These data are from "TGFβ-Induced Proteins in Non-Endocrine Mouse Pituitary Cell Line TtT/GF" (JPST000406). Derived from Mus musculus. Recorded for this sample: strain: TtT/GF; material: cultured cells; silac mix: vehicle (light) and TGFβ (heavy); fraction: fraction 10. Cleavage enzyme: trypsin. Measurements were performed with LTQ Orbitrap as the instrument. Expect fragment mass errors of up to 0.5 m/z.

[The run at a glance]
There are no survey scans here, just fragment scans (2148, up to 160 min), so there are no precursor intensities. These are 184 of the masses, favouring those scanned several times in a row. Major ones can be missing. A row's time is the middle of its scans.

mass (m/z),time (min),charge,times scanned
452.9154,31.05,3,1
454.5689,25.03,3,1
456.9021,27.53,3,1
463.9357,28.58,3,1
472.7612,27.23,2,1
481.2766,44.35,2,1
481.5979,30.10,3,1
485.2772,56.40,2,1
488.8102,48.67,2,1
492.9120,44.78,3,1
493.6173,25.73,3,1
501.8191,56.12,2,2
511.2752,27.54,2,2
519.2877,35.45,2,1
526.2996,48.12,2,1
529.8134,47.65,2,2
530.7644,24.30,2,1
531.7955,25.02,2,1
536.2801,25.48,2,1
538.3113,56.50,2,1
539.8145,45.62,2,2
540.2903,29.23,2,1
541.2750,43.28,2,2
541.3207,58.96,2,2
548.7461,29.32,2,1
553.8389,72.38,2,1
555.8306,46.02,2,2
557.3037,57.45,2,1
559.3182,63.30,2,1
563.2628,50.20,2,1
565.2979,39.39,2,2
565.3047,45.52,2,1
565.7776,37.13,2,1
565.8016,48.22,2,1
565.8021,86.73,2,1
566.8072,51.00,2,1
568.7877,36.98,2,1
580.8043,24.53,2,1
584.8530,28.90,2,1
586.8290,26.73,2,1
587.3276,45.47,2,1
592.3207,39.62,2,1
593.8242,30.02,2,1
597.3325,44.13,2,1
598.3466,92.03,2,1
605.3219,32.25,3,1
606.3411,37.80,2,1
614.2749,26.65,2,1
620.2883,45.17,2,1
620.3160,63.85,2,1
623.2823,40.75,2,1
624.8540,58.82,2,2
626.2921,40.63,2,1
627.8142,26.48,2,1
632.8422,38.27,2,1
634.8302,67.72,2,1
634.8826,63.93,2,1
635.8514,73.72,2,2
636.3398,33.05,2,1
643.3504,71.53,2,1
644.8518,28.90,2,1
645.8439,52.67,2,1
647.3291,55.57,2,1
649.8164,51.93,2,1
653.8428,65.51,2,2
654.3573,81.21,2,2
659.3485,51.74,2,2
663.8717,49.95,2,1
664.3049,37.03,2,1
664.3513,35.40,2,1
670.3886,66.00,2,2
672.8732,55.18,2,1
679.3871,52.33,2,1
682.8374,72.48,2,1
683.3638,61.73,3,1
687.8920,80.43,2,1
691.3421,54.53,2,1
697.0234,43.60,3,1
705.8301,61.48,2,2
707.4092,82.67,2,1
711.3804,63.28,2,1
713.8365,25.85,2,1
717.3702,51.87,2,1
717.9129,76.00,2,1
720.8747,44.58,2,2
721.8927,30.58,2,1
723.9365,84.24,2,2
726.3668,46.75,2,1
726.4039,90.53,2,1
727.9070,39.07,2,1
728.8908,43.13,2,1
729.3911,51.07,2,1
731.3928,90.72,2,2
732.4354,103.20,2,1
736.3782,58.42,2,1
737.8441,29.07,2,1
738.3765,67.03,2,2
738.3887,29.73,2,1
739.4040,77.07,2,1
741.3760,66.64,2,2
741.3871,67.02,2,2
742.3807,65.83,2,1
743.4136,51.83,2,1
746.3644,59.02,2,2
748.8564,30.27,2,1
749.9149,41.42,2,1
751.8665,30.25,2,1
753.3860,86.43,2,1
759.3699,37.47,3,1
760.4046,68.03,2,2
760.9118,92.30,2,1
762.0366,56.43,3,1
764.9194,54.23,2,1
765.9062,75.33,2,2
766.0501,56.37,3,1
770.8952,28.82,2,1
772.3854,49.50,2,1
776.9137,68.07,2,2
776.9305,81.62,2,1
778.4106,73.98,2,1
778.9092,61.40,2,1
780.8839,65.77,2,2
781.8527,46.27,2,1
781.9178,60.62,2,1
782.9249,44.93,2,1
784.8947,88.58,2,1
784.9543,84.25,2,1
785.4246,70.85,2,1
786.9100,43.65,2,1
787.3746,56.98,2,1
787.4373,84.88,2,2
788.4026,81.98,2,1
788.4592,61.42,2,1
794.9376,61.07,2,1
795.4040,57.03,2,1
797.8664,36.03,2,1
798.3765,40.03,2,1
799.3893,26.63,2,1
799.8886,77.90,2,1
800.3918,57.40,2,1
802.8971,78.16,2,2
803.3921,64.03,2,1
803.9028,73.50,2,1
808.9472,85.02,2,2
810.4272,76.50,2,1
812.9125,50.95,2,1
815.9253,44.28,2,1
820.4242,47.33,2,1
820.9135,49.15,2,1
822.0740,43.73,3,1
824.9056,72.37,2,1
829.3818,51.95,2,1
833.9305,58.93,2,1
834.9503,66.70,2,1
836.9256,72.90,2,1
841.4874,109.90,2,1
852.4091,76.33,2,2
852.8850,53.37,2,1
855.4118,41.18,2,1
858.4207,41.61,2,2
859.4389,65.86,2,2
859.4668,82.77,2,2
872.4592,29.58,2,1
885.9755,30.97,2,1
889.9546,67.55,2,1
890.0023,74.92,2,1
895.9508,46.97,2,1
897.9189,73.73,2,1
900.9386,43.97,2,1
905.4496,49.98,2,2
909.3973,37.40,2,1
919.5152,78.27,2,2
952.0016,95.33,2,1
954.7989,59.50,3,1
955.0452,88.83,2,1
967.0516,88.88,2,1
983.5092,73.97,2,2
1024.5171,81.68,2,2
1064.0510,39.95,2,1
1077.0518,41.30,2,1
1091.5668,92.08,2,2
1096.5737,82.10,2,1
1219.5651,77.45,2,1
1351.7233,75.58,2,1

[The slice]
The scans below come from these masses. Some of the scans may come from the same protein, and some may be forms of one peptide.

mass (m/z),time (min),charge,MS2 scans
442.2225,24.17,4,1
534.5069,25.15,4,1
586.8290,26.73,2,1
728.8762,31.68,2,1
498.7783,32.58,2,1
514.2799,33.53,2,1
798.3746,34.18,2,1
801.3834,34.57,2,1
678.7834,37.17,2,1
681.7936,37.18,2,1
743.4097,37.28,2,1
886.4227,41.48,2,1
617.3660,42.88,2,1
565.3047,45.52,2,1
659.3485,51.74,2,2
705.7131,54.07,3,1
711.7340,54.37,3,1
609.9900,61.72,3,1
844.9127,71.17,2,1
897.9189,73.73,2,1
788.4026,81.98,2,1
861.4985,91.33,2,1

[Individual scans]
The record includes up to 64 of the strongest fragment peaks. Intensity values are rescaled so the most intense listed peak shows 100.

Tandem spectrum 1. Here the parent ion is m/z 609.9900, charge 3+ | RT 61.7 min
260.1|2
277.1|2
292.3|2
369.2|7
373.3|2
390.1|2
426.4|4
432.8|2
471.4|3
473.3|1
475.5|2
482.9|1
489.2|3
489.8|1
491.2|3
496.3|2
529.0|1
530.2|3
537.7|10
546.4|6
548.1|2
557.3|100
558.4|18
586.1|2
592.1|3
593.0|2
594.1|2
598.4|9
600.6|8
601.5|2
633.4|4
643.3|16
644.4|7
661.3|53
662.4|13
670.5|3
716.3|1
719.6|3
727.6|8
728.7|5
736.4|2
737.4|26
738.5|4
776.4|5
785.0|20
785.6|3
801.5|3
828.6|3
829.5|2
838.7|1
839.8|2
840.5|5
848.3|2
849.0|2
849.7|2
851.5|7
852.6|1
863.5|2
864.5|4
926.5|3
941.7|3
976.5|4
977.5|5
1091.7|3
What it could be:
1. MQLK[Label:13C(6)]PMEINPEMLNK[Label:13C(6)]: secure
Protein: Ubiquitin carboxyl-terminal hydrolase isozyme L1 (Uchl1, Q9R0P9)
Matched peaks: 737.4 (y6), 851.5 (y7), 426.4 (y7 2+), 661.3 (y11 2+), 785.0 (y13 2+), 260.1 (b2), 864.5 (b7), 977.5 (b8), 1091.7 (b9), 546.4 (b9 2+), 537.7 (b9-H2O 2+ or b9-NH3 2+), 738.5 (y6 13C), 852.6 (y7 13C)

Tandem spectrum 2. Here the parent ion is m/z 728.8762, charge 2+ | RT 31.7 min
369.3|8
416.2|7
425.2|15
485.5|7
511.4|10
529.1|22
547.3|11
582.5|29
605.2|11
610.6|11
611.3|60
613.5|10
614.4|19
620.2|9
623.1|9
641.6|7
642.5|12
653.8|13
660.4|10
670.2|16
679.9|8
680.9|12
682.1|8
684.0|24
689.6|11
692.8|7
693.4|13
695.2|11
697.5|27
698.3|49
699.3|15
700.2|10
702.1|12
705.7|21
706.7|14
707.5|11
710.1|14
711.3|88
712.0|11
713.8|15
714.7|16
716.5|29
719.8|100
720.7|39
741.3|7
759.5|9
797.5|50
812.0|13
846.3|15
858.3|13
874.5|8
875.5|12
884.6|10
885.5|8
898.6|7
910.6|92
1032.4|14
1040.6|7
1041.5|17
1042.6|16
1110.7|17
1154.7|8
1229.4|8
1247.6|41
What it could be:
1. MSQSIIVSGESGAGK[Label:13C(6)]: secure
Protein: Unconventional myosin-VI (Myo6, Q64331)
Matched peaks: 425.2 (y5), 611.3 (y7), 698.3 (y8), 797.5 (y9), 910.6 (y10), 1110.7 (y12), 547.3 (b5), 660.4 (b6), 759.5 (b7), 846.3 (b8), 1032.4 (b10), 1247.6 (b13), 416.2 (b4-H2O), 529.1 (b5-H2O), 642.5 (b6-H2O), 741.3 (b7-H2O), 1229.4 (b13-H2O), 719.8 (precursor-H2O 2+), 699.3 (y8 13C)

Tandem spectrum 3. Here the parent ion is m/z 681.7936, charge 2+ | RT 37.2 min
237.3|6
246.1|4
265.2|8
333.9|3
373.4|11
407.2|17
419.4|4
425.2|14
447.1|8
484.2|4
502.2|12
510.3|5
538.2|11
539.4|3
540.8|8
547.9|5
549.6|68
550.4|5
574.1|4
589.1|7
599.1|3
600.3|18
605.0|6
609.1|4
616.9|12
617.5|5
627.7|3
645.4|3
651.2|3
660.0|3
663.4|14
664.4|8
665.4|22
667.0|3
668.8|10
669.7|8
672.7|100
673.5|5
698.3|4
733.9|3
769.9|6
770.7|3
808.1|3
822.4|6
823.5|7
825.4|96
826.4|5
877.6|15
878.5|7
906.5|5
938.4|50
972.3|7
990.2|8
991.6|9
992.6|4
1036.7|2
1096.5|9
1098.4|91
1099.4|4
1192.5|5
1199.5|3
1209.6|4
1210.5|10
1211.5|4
What it could be:
1. YTC[Carbamidomethyl]IC[Carbamidomethyl]YEGYK[Label:13C(6)]: secure
Protein: Latent-transforming growth factor beta-binding protein 1 (Ltbp1, Q8CG19)
Matched peaks: 373.4 (y3), 502.2 (y4), 665.4 (y5), 825.4 (y6), 938.4 (y7), 1098.4 (y8), 549.6 (y8 2+), 1199.5 (y9), 600.3 (y9 2+), 265.2 (b2), 425.2 (b3), 538.2 (b4), 698.3 (b5), 1210.5 (b9), 484.2 (y4-H2O), 540.8 (y8-H2O 2+), 407.2 (b3-H2O), 972.3 (b7-H2O), 1192.5 (b9-H2O), 237.3 (a2), 510.3 (a4), 672.7 (precursor-H2O 2+), 539.4 (b4 13C), 826.4 (y6 13C), 1099.4 (y8 13C), 1211.5 (b9 13C)

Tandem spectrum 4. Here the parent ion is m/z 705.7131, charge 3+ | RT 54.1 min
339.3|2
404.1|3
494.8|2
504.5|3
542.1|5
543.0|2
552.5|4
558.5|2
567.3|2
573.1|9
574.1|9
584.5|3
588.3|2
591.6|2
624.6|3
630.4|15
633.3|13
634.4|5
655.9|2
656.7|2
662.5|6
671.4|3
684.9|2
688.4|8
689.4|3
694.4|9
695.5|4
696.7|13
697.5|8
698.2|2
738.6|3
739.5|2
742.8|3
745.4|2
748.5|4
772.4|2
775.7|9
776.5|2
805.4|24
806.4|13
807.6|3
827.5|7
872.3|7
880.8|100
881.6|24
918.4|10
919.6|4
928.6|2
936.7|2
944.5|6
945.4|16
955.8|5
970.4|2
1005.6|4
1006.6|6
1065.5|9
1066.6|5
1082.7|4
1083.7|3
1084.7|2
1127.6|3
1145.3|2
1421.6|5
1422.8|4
What it could be:
1. NLKPIKPMQFLGDEETVR: secure
Protein: Phosphoglycerate mutase 1 (Pgam1, Q9DBJ1)
Matched peaks: 633.3 (y5), 805.4 (y7), 918.4 (y8), 1065.5 (y9), 1421.6 (y12), 775.7 (y13 2+), 880.8 (y15 2+), 944.5 (y16 2+), 630.4 (y16 3+), 694.4 (b6), 655.9 (b11 2+), 634.4 (y5 13C), 695.5 (b6 13C), 919.6 (y8 13C), 1066.6 (y9 13C), 1422.8 (y12 13C)

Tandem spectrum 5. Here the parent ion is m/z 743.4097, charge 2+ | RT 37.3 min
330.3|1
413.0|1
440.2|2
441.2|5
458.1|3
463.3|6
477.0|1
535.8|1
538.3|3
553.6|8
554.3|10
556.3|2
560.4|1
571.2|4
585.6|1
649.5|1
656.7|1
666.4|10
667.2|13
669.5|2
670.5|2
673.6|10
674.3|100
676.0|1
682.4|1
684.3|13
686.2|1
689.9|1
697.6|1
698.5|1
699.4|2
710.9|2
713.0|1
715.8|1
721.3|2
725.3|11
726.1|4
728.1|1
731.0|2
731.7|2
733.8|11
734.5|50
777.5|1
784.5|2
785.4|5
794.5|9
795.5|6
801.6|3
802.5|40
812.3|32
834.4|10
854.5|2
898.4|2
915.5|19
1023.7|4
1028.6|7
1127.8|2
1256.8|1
What it could be:
1. QTEVLLQPNPNAR[Label:13C(6)]: secure
Protein: Endophilin-B1 (Sh3glb1, Q9JK48)
Matched peaks: 463.3 (y4), 674.3 (y6), 802.5 (y7), 915.5 (y8), 1028.6 (y9), 1127.8 (y10), 458.1 (b4), 571.2 (b5), 684.3 (b6), 812.3 (b7), 1023.7 (b9), 785.4 (y7-NH3), 441.2 (b4-NH3), 554.3 (b5-NH3), 666.4 (b6-H2O), 667.2 (b6-NH3), 794.5 (b7-H2O), 734.5 (precursor-H2O 2+)

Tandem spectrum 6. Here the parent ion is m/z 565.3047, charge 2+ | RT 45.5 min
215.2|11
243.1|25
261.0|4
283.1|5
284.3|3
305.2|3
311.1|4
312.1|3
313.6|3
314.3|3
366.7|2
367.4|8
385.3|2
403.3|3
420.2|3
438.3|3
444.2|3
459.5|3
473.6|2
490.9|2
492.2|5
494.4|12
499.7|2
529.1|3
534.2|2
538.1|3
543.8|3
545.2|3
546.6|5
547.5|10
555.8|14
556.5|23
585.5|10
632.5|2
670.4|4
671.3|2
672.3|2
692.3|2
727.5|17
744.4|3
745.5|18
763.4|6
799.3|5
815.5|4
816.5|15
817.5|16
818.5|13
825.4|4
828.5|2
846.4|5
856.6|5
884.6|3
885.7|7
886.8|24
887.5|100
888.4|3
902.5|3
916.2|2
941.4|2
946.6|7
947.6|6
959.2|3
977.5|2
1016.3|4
What it could be:
1. IEAAC[Carbamidomethyl]FATIK[Label:13C(6)]: secure
Protein: Isocitrate dehydrogenase [NAD] subunit alpha, mitochondrial (Idh3a, Q9D6R2)
Matched peaks: 438.3 (y4), 585.5 (y5), 745.5 (y6), 816.5 (y7), 887.5 (y8), 243.1 (b2), 314.3 (b3), 385.3 (b4), 692.3 (b6), 763.4 (b7), 977.5 (b9), 727.5 (y6-H2O), 846.4 (b8-H2O), 215.2 (a2), 556.5 (precursor-H2O 2+), 888.4 (y8 13C)

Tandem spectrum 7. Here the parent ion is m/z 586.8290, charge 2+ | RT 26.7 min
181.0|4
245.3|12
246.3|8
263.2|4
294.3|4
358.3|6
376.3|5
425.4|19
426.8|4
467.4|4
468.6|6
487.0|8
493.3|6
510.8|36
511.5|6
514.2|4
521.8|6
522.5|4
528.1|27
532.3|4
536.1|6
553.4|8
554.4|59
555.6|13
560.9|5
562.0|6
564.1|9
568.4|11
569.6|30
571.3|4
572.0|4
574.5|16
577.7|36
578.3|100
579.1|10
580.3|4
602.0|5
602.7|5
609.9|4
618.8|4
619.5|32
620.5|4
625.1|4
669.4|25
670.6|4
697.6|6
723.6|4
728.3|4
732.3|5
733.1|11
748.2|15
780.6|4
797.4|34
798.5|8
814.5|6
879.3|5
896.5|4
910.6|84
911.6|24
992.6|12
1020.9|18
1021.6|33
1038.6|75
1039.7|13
What it could be:
1. K[Label:13C(6)]QLQDEMLR[Label:13C(6)]: secure
Protein: Prelamin-A/C (Lmna, P48678)
Matched peaks: 294.3 (y2), 425.4 (y3), 554.4 (y4), 669.4 (y5), 797.4 (y6), 910.6 (y7), 1038.6 (y8), 263.2 (b2), 376.3 (b3), 619.5 (b5), 992.6 (b8), 1021.6 (y8-NH3), 245.3 (b2-H2O), 358.3 (b3-H2O), 577.7 (precursor-H2O 2+), 620.5 (b5 13C), 670.6 (y5 13C), 798.5 (y6 13C), 911.6 (y7 13C), 1039.7 (y8 13C)

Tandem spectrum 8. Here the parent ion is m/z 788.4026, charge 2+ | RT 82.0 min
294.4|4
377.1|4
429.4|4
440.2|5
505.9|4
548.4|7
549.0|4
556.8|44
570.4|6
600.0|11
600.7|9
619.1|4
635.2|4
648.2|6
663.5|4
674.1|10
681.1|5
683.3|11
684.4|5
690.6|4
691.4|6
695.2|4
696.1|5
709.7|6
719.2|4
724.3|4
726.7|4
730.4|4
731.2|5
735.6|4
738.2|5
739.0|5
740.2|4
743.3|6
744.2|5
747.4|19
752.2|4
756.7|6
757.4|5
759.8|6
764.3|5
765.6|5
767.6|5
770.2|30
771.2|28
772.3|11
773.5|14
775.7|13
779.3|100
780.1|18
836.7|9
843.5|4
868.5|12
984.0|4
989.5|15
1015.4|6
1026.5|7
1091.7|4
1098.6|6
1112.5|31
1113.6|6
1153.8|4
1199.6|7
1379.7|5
What it could be:
1. QTFSPFGQIM[Oxidation]EIR[Label:13C(6)]: secure
Protein: Cytotoxic granule associated RNA binding protein TIA1 (Tia1, P52912) (or a close relative)
Matched peaks: 570.4 (y4), 683.3 (y5), 868.5 (y7), 1015.4 (y8), 1112.5 (y9), 556.8 (y9 2+), 1199.6 (y10), 600.7 (y10 2+), 674.1 (y11 2+), 724.3 (y12 2+), 377.1 (b3), 747.4 (b7-H2O), 989.5 (b9-NH3), 779.3 (precursor-H2O 2+), 684.4 (y5 13C), 1113.6 (y9 13C)

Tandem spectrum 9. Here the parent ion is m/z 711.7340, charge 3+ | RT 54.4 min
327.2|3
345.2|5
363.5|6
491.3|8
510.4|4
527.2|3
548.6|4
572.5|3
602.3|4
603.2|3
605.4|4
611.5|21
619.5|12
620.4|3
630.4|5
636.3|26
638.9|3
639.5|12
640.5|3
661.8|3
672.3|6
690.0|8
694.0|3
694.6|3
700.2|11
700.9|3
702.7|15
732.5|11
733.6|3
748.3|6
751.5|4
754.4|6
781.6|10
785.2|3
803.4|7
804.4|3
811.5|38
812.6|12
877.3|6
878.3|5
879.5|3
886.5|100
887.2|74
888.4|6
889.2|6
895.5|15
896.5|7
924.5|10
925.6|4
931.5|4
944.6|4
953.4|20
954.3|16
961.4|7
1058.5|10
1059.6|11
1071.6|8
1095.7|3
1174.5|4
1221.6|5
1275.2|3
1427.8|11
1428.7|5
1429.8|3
What it could be:
1. NLK[Label:13C(6)]PIK[Label:13C(6)]PMQFLGDEETVR[Label:13C(6)]: secure
Protein: Phosphoglycerate mutase 1 (Pgam1, Q9DBJ1)
Matched peaks: 510.4 (y4), 639.5 (y5), 754.4 (y6), 811.5 (y7), 924.5 (y8), 1071.6 (y9), 1427.8 (y12), 781.6 (y13 2+), 886.5 (y15 2+), 953.4 (y16 2+), 636.3 (y16 3+), 572.5 (b5), 605.4 (b10 2+), 345.2 (b3-NH3), 640.5 (y5 13C), 925.6 (y8 13C), 1428.7 (y12 13C)

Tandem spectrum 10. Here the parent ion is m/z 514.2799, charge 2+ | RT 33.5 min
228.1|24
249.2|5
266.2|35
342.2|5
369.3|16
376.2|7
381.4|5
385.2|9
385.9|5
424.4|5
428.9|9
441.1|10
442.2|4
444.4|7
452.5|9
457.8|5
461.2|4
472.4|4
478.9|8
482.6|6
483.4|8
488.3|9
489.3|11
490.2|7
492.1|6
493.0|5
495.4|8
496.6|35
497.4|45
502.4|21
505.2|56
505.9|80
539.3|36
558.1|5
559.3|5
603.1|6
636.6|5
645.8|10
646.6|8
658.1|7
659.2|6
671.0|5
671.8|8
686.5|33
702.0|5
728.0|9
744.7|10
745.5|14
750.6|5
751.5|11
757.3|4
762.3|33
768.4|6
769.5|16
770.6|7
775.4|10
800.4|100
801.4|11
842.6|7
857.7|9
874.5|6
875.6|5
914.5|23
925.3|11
What it could be:
1. INNFSADIK[Label:13C(6)]: secure
Protein: Plastin-3 (Pls3, Q99K51)
Matched peaks: 266.2 (y2), 381.4 (y3), 539.3 (y5), 686.5 (y6), 800.4 (y7), 914.5 (y8), 457.8 (y8 2+), 228.1 (b2), 342.2 (b3), 489.3 (b4), 762.3 (b7), 249.2 (y2-NH3), 559.3 (b5-NH3), 461.2 (a4), 505.2 (precursor-H2O 2+), 801.4 (y7 13C)

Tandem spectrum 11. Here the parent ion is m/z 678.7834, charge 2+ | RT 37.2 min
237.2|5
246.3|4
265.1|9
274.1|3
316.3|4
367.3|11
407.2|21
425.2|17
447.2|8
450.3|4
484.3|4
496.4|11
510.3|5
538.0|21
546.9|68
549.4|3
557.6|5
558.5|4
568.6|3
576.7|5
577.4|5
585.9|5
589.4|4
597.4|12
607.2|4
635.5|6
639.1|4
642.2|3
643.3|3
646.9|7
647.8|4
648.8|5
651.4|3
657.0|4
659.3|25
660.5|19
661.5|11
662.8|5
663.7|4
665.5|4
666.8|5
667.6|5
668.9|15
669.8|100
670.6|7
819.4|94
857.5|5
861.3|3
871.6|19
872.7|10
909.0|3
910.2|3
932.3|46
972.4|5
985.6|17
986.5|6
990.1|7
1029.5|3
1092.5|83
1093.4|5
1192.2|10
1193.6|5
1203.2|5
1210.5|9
Against scan 3, the neutral mass is about 6.02 Da lighter. Shared peaks include that scan's b2, b3 and b9. Moved by the same mass: scan 3's y3 to 367.3, y4 to 496.4, y5 to 659.3, y6 to 819.4, y7 to 932.3.
What it could be:
1. YTC[Carbamidomethyl]IC[Carbamidomethyl]YEGYK: secure
Protein: Latent-transforming growth factor beta-binding protein 1 (Ltbp1, Q8CG19)
Matched peaks: 367.3 (y3), 496.4 (y4), 659.3 (y5), 819.4 (y6), 932.3 (y7), 1092.5 (y8), 546.9 (y8 2+), 1193.6 (y9), 597.4 (y9 2+), 265.1 (b2), 425.2 (b3), 861.3 (b6), 1210.5 (b9), 407.2 (b3-H2O), 972.4 (b7-H2O), 1029.5 (b8-H2O), 237.2 (a2), 510.3 (a4), 538.0 (b4 or y8-H2O 2+), 669.8 (precursor-H2O 2+), 1093.4 (y8 13C)

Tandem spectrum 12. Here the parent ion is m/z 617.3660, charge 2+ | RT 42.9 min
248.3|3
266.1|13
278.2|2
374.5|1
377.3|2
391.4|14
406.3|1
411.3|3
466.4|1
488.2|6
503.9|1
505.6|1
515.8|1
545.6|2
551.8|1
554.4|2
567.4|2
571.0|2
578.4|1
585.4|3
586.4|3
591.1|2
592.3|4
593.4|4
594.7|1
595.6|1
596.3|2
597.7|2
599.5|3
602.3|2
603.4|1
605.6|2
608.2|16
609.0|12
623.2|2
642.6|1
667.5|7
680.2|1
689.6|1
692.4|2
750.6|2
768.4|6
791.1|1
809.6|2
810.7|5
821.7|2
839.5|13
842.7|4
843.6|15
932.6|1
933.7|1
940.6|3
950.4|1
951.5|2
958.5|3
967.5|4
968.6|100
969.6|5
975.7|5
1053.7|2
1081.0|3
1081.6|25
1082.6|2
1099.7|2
What it could be:
1. R[Label:13C(6)]LDYITAEIK[Label:13C(6)]: secure
Protein: Prefoldin subunit 6 (Pfdn6, Q03958)
Matched peaks: 266.1 (y2), 567.4 (y5), 843.6 (y7), 958.5 (y8), 391.4 (b3), 667.5 (b5), 768.4 (b6), 839.5 (b7), 968.6 (b8), 1081.6 (b9), 377.3 (y3-H2O), 750.6 (b6-H2O), 951.5 (b8-NH3), 608.2 (precursor-H2O 2+), 969.6 (b8 13C), 1082.6 (b9 13C)

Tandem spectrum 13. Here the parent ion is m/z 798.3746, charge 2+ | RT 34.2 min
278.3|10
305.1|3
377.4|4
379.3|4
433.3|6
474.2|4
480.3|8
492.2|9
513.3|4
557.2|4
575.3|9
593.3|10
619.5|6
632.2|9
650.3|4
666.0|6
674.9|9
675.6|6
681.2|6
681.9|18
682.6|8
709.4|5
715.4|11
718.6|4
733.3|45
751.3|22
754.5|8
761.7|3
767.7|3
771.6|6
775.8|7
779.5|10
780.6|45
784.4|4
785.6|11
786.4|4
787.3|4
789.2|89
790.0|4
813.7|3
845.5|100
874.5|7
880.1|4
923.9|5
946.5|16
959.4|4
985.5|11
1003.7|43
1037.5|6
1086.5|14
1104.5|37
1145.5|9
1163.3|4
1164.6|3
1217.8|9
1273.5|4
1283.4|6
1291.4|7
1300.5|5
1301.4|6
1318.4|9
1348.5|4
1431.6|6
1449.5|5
What it could be:
1. SC[Carbamidomethyl]MLTGTPESVQSAK: secure
Protein: Far upstream element-binding protein 1 (Fubp1, Q91WJ8)
Matched peaks: 305.1 (y3), 433.3 (y4), 845.5 (y8), 946.5 (y9), 1003.7 (y10), 1104.5 (y11), 1217.8 (y12), 674.9 (y13 2+), 379.3 (b3), 492.2 (b4), 593.3 (b5), 650.3 (b6), 751.3 (b7), 1291.4 (b12), 1449.5 (b14), 985.5 (y10-H2O), 1086.5 (y11-H2O), 474.2 (b4-H2O), 575.3 (b5-H2O), 632.2 (b6-H2O), 733.3 (b7-H2O), 959.4 (b9-H2O), 1145.5 (b11-H2O), 1273.5 (b12-H2O), 1431.6 (b14-H2O), 789.2 (precursor-H2O 2+)

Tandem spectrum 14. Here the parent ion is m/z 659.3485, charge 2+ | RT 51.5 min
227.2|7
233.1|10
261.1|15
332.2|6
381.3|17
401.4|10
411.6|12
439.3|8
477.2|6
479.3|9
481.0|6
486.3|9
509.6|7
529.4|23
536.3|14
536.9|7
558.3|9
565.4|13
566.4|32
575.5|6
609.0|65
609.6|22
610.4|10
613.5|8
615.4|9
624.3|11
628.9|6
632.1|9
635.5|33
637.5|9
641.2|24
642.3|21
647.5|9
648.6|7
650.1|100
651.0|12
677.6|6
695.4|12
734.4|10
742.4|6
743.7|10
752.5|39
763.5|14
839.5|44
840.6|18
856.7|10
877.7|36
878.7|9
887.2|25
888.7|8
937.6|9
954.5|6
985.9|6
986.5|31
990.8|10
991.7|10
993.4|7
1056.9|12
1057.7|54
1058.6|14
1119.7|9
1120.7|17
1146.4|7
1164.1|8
What it could be:
1. FIAFSGEGQSLR[Label:13C(6)]: secure
Protein: Ubiquitin recognition factor in ER-associated degradation protein 1 (Ufd1, P70362)
Matched peaks: 381.3 (y3), 509.6 (y4), 695.4 (y6), 752.5 (y7), 839.5 (y8), 986.5 (y9), 1057.7 (y10), 529.4 (y10 2+), 261.1 (b2), 332.2 (b3), 479.3 (b4), 937.6 (b9), 1119.7 (b11-H2O), 566.4 (y5 or b5), 734.4 (b7-H2O or y7-H2O), 650.1 (precursor-H2O 2+), 840.6 (y8 13C), 1058.6 (y10 13C)

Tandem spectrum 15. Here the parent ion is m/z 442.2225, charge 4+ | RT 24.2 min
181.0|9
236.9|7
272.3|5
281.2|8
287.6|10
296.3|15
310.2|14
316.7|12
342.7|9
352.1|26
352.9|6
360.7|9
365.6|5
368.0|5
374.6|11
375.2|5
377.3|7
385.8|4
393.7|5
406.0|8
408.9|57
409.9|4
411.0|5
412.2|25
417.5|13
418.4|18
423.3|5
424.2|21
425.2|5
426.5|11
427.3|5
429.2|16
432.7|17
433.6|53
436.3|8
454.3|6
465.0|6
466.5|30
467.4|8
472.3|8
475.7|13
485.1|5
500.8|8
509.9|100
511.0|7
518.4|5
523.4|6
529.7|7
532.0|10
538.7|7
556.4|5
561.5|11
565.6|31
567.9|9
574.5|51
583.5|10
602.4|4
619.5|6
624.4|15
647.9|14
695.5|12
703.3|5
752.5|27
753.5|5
What it could be:
1. K[Label:13C(6)]HEAFESDLAAHQDR[Label:13C(6)]: secure
Protein: Alpha-actinin-4 (Actn4, P57780) (or a close relative)
Matched peaks: 181.0 (y1), 296.3 (y2), 424.2 (y3), 561.5 (y4), 703.3 (y6), 408.9 (y7 2+), 466.5 (y8 2+), 509.9 (y9 2+), 574.5 (y10 2+), 647.9 (y11 2+), 272.3 (b2), 472.3 (b4), 619.5 (b5), 310.2 (b5 2+), 418.4 (b7 2+), 475.7 (b8 2+), 567.9 (b10 2+), 454.3 (b4-H2O), 425.2 (y3 13C)

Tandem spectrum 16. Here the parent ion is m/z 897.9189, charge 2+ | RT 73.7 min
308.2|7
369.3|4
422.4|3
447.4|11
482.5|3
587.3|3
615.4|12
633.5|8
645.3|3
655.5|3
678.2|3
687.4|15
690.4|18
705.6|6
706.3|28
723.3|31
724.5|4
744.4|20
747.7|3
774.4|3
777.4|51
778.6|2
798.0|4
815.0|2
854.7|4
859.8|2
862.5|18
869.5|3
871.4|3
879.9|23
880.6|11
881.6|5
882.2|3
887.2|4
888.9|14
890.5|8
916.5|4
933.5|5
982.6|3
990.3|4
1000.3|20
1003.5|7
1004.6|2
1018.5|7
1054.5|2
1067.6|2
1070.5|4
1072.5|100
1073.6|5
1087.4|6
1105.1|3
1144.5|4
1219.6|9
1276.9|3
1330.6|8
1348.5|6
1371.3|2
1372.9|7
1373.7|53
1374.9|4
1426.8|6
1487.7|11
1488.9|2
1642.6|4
What it could be:
1. FC[Carbamidomethyl]NPGFPIGC[Carbamidomethyl]YITDK[Label:13C(6)]: secure
Protein: Transmembrane 9 superfamily member 2 (Tm9sf2, P58021)
Matched peaks: 369.3 (y3), 482.5 (y4), 645.3 (y5), 862.5 (y7), 1072.5 (y9), 1219.6 (y10), 1373.7 (y12), 687.4 (y12 2+), 1487.7 (y13), 744.4 (y13 2+), 308.2 (b2), 723.3 (b6), 933.5 (b8), 990.3 (b9), 1426.8 (b12), 1642.6 (b14), 1054.5 (y9-H2O), 706.3 (b6-NH3), 916.5 (b8-NH3), 888.9 (precursor-H2O 2+), 1073.6 (y9 13C), 1374.9 (y12 13C)

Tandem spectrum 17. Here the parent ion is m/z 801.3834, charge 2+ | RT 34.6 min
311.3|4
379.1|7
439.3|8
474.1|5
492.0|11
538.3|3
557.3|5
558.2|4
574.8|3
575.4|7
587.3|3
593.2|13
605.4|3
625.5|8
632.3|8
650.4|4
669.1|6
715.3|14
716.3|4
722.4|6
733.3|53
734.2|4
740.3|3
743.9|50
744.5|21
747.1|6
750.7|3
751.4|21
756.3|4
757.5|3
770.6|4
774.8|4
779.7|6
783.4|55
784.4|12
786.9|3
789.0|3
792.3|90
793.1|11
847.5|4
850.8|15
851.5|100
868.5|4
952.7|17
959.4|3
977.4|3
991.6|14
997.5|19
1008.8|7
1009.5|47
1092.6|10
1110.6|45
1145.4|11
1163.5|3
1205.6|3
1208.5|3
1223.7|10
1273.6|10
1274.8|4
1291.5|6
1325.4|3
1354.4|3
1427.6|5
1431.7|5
Compared with scan 13, the neutral mass is about 6.02 Da heavier. Shared peaks include scan 13's b3, b5, b6, b7 and b12. Moved by the same mass: scan 13's y3 to 311.3, y4 to 439.3, y8 to 851.5, y9 to 952.7, y10 to 1009.5.
What it could be:
1. SC[Carbamidomethyl]MLTGTPESVQSAK[Label:13C(6)]: secure
Protein: Far upstream element-binding protein 1 (Fubp1, Q91WJ8)
Matched peaks: 311.3 (y3), 439.3 (y4), 538.3 (y5), 625.5 (y6), 851.5 (y8), 952.7 (y9), 1009.5 (y10), 1110.6 (y11), 1223.7 (y12), 379.1 (b3), 593.2 (b5), 650.4 (b6), 751.4 (b7), 977.4 (b9), 1163.5 (b11), 1291.5 (b12), 991.6 (y10-H2O), 1092.6 (y11-H2O), 1205.6 (y12-H2O), 575.4 (b5-H2O), 632.3 (b6-H2O), 733.3 (b7-H2O), 959.4 (b9-H2O), 1273.6 (b12-H2O), 1431.7 (b14-H2O), 792.3 (precursor-H2O 2+), 734.2 (b7-H2O 13C), 1274.8 (b12-H2O 13C)

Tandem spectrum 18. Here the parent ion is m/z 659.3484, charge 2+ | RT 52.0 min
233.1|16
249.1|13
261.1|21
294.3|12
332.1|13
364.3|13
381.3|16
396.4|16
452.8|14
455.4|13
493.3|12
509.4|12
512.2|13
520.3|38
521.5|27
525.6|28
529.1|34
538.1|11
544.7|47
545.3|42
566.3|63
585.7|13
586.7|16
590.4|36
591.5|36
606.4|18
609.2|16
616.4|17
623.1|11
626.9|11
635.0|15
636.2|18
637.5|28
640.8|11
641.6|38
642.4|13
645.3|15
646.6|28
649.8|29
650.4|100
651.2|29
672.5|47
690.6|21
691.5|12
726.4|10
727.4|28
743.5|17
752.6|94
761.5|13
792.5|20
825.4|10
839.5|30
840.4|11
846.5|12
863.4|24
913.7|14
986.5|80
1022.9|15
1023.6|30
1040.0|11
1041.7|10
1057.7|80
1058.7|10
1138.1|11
The same precursor as scan 14. Recurring here: that scan's b3, y3, y4, y7, y8, y9, y10 and y10 2+.
What it could be:
1. FIAFSGEGQSLR[Label:13C(6)]: secure
Protein: Ubiquitin recognition factor in ER-associated degradation protein 1 (Ufd1, P70362)
Matched peaks: 294.3 (y2), 381.3 (y3), 509.4 (y4), 752.6 (y7), 839.5 (y8), 986.5 (y9), 1057.7 (y10), 529.1 (y10 2+), 261.1 (b2), 332.1 (b3), 233.1 (a2), 566.3 (b5 or y5), 650.4 (precursor-H2O 2+), 840.4 (y8 13C), 1058.7 (y10 13C)

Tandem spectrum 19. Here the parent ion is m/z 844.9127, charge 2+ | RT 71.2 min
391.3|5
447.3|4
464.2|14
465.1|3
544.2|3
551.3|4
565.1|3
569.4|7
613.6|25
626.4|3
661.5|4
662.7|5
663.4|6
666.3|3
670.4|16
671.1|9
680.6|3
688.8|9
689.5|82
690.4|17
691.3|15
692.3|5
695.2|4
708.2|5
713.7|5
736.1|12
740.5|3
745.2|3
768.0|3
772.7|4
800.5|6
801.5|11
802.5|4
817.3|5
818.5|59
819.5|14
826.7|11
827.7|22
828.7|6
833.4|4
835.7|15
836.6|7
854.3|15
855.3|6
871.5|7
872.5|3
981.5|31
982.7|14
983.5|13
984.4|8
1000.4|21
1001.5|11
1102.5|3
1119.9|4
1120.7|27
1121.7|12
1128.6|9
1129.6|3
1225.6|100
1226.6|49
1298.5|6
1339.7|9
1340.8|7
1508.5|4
What it could be:
1. FAMNPFYEPNSPIR[Label:13C(6)]: secure
Protein: Trafficking protein particle complex subunit 2 (Trappc2, Q9CQP2)
Matched peaks: 391.3 (y3), 689.5 (y6), 818.5 (y7), 981.5 (y8), 1128.6 (y9), 1225.6 (y10), 613.6 (y10 2+), 1339.7 (y11), 670.4 (y11 2+), 736.1 (y12 2+), 464.2 (b4), 708.2 (b6), 871.5 (b7), 1000.4 (b8), 1298.5 (b11), 800.5 (y7-H2O), 447.3 (b4-NH3), 544.2 (b5-NH3), 854.3 (b7-NH3), 983.5 (b8-NH3), 835.7 (precursor-H2O 2+), 465.1 (b4 13C), 690.4 (y6 13C), 819.5 (y7 13C), 855.3 (b7-NH3 13C), 872.5 (b7 13C), 982.7 (y8 13C), 984.4 (b8-NH3 13C), 1001.5 (b8 13C), 1129.6 (y9 13C), 1226.6 (y10 13C), 1340.8 (y11 13C)

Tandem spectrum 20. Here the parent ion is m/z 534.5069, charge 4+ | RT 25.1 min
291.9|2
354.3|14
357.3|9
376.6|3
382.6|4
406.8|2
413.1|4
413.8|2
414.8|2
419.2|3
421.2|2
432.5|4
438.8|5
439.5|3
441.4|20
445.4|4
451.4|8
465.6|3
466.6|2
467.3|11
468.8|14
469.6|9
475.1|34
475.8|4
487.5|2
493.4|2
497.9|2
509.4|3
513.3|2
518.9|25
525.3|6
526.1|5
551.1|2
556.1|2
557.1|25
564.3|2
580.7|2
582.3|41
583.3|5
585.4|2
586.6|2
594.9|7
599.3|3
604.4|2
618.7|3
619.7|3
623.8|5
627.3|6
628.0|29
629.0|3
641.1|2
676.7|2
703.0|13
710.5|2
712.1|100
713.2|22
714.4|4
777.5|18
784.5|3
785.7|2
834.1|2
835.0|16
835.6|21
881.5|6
What it could be:
1. HTHIDK[Label:13C(6)]PDC[Carbamidomethyl]SGPAMDISNK[Label:13C(6)]: secure
Protein: Transmembrane 9 superfamily member 2 (Tm9sf2, P58021)
Matched peaks: 354.3 (y3), 467.3 (y4), 582.3 (y5), 357.3 (y6 2+), 784.5 (y7), 881.5 (y8), 441.4 (y8 2+), 599.3 (b10 2+), 628.0 (b11 2+), 451.4 (b12 3+), 712.1 (b13 2+), 475.1 (b13 3+), 777.5 (b14 2+), 518.9 (b14 3+), 835.0 (b15 2+), 557.1 (b15 3+), 703.0 (b13-H2O 2+), 583.3 (y5 13C)

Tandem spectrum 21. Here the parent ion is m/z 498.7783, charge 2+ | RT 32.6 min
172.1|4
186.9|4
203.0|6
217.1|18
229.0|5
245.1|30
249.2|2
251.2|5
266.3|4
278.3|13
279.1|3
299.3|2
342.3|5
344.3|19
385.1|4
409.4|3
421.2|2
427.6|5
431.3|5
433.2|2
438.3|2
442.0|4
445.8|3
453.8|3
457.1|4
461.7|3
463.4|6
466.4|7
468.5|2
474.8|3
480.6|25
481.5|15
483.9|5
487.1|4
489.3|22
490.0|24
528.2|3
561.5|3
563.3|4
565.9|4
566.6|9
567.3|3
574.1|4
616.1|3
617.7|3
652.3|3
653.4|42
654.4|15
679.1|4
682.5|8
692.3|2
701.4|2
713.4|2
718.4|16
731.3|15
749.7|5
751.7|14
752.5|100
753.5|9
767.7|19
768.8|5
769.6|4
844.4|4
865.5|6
What it could be:
1. MLVSGAGDIK[Label:13C(6)]: secure
Protein: T-complex protein 1 subunit zeta (Cct6a, P80317) (or a close relative)
Matched peaks: 266.3 (y2), 438.3 (y4), 653.4 (y7), 752.5 (y8), 865.5 (y9), 245.1 (b2), 344.3 (b3), 431.3 (b4), 731.3 (b8), 844.4 (b9), 249.2 (y2-NH3), 713.4 (b8-H2O), 217.1 (a2), 490.0 (precursor-H2O 2+), 654.4 (y7 13C), 753.5 (y8 13C)

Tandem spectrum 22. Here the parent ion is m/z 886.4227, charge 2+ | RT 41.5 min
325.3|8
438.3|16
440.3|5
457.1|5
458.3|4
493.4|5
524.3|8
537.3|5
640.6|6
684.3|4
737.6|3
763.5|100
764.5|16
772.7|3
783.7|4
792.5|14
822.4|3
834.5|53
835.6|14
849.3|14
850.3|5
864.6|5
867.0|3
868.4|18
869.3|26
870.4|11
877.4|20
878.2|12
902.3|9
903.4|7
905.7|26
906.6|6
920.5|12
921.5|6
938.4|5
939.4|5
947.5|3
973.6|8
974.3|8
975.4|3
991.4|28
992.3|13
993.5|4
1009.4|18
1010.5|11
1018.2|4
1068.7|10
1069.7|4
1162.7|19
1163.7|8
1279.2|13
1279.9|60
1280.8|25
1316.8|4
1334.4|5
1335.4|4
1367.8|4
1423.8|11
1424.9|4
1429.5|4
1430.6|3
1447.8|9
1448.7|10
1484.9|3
What it could be:
1. TSC[Carbamidomethyl]GSPNYAAPEVISGR[Label:13C(6)]: secure
Protein: 5'-AMP-activated protein kinase catalytic subunit alpha-1 (Prkaa1, Q5EG47) (or a close relative)
Matched peaks: 325.3 (y3), 438.3 (y4), 763.5 (y7), 834.5 (y8), 905.7 (y9), 1068.7 (y10), 1279.9 (y12), 640.6 (y12 2+), 1423.8 (y14), 792.5 (y15 2+), 493.4 (b5), 938.4 (b9), 1009.4 (b10), 1447.8 (b14), 849.3 (b8-H2O), 920.5 (b9-H2O), 991.4 (b10-H2O), 877.4 (precursor-H2O 2+), 764.5 (y7 13C), 835.6 (y8 13C), 906.6 (y9 13C), 992.3 (b10-H2O 13C), 1010.5 (b10 13C), 1069.7 (y10 13C), 1280.8 (y12 13C), 1424.9 (y14 13C)

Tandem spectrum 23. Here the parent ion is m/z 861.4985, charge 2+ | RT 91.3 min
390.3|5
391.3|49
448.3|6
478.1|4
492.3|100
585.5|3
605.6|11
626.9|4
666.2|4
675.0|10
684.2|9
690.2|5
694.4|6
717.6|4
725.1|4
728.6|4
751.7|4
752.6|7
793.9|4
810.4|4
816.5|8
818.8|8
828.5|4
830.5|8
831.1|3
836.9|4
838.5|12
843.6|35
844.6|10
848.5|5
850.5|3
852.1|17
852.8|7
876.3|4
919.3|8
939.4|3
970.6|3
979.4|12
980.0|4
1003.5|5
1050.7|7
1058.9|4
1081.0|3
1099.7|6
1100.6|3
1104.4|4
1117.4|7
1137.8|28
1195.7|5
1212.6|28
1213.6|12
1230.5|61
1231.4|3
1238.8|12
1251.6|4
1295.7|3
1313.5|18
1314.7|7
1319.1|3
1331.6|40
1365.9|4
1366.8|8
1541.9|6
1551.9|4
What it could be:
1. ELIQTSALNFLTPLR[Label:13C(6)]: secure
Protein: Endophilin-B1 (Sh3glb1, Q9JK48)
Matched peaks: 391.3 (y3), 492.3 (y4), 605.6 (y5), 752.6 (y6), 979.4 (y8), 1050.7 (y9), 1137.8 (y10), 1238.8 (y11), 1366.8 (y12), 684.2 (y12 2+), 585.5 (b5), 970.6 (b9), 1230.5 (b11), 1331.6 (b12), 1541.9 (b14), 848.5 (y7-H2O), 675.0 (y12-H2O 2+), 838.5 (b8-H2O), 1099.7 (b10-H2O), 1212.6 (b11-H2O), 828.5 (a8), 1213.6 (b11-H2O 13C), 1231.4 (b11 13C)

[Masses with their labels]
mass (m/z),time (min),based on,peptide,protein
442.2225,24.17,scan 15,K[Label:13C(6)]HEAFESDLAAHQDR[Label:13C(6)],Actn4 (or a close relative)
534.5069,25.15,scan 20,HTHIDK[Label:13C(6)]PDC[Carbamidomethyl]SGPAMDISNK[Label:13C(6)],Tm9sf2
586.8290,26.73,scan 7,K[Label:13C(6)]QLQDEMLR[Label:13C(6)],Lmna
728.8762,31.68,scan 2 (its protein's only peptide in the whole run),MSQSIIVSGESGAGK[Label:13C(6)],Myo6 (rests on one peptide)
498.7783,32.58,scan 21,MLVSGAGDIK[Label:13C(6)],Cct6a (or a close relative)
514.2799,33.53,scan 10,INNFSADIK[Label:13C(6)],Pls3
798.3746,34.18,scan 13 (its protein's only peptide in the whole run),SC[Carbamidomethyl]MLTGTPESVQSAK,Fubp1 (rests on one peptide)
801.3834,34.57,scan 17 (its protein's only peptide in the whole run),SC[Carbamidomethyl]MLTGTPESVQSAK[Label:13C(6)],Fubp1 (rests on one peptide)
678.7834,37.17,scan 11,YTC[Carbamidomethyl]IC[Carbamidomethyl]YEGYK,Ltbp1
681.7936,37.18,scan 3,YTC[Carbamidomethyl]IC[Carbamidomethyl]YEGYK[Label:13C(6)],Ltbp1
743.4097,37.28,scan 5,QTEVLLQPNPNAR[Label:13C(6)],Sh3glb1
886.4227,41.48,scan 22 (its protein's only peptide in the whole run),TSC[Carbamidomethyl]GSPNYAAPEVISGR[Label:13C(6)],Prkaa1 (or a close relative) (rests on one peptide)
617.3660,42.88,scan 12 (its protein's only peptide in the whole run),R[Label:13C(6)]LDYITAEIK[Label:13C(6)],Pfdn6 (rests on one peptide)
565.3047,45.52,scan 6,IEAAC[Carbamidomethyl]FATIK[Label:13C(6)],Idh3a
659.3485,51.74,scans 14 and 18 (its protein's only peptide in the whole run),FIAFSGEGQSLR[Label:13C(6)],Ufd1 (rests on one peptide)
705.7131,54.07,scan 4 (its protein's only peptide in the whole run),NLKPIKPMQFLGDEETVR,Pgam1 (rests on one peptide)
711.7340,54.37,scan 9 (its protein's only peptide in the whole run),NLK[Label:13C(6)]PIK[Label:13C(6)]PMQFLGDEETVR[Label:13C(6)],Pgam1 (rests on one peptide)
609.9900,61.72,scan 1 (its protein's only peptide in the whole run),MQLK[Label:13C(6)]PMEINPEMLNK[Label:13C(6)],Uchl1 (rests on one peptide)
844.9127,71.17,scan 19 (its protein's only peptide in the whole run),FAMNPFYEPNSPIR[Label:13C(6)],Trappc2 (rests on one peptide)
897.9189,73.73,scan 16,FC[Carbamidomethyl]NPGFPIGC[Carbamidomethyl]YITDK[Label:13C(6)],Tm9sf2
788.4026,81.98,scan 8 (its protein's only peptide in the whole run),QTFSPFGQIM[Oxidation]EIR[Label:13C(6)],Tia1 (or a close relative) (rests on one peptide)
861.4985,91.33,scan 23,ELIQTSALNFLTPLR[Label:13C(6)],Sh3glb1

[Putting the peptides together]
- Scans 5 and 23: 2 peptides of Endophilin-B1 (Sh3glb1, Q9JK48). These scans cover residues 62-74 and 134-148 of its 365 residues.
- Scans 16 and 20: 2 peptides of Transmembrane 9 superfamily member 2 (Tm9sf2, P58021). These scans cover residues 172-186 and 241-259 of its 662 residues.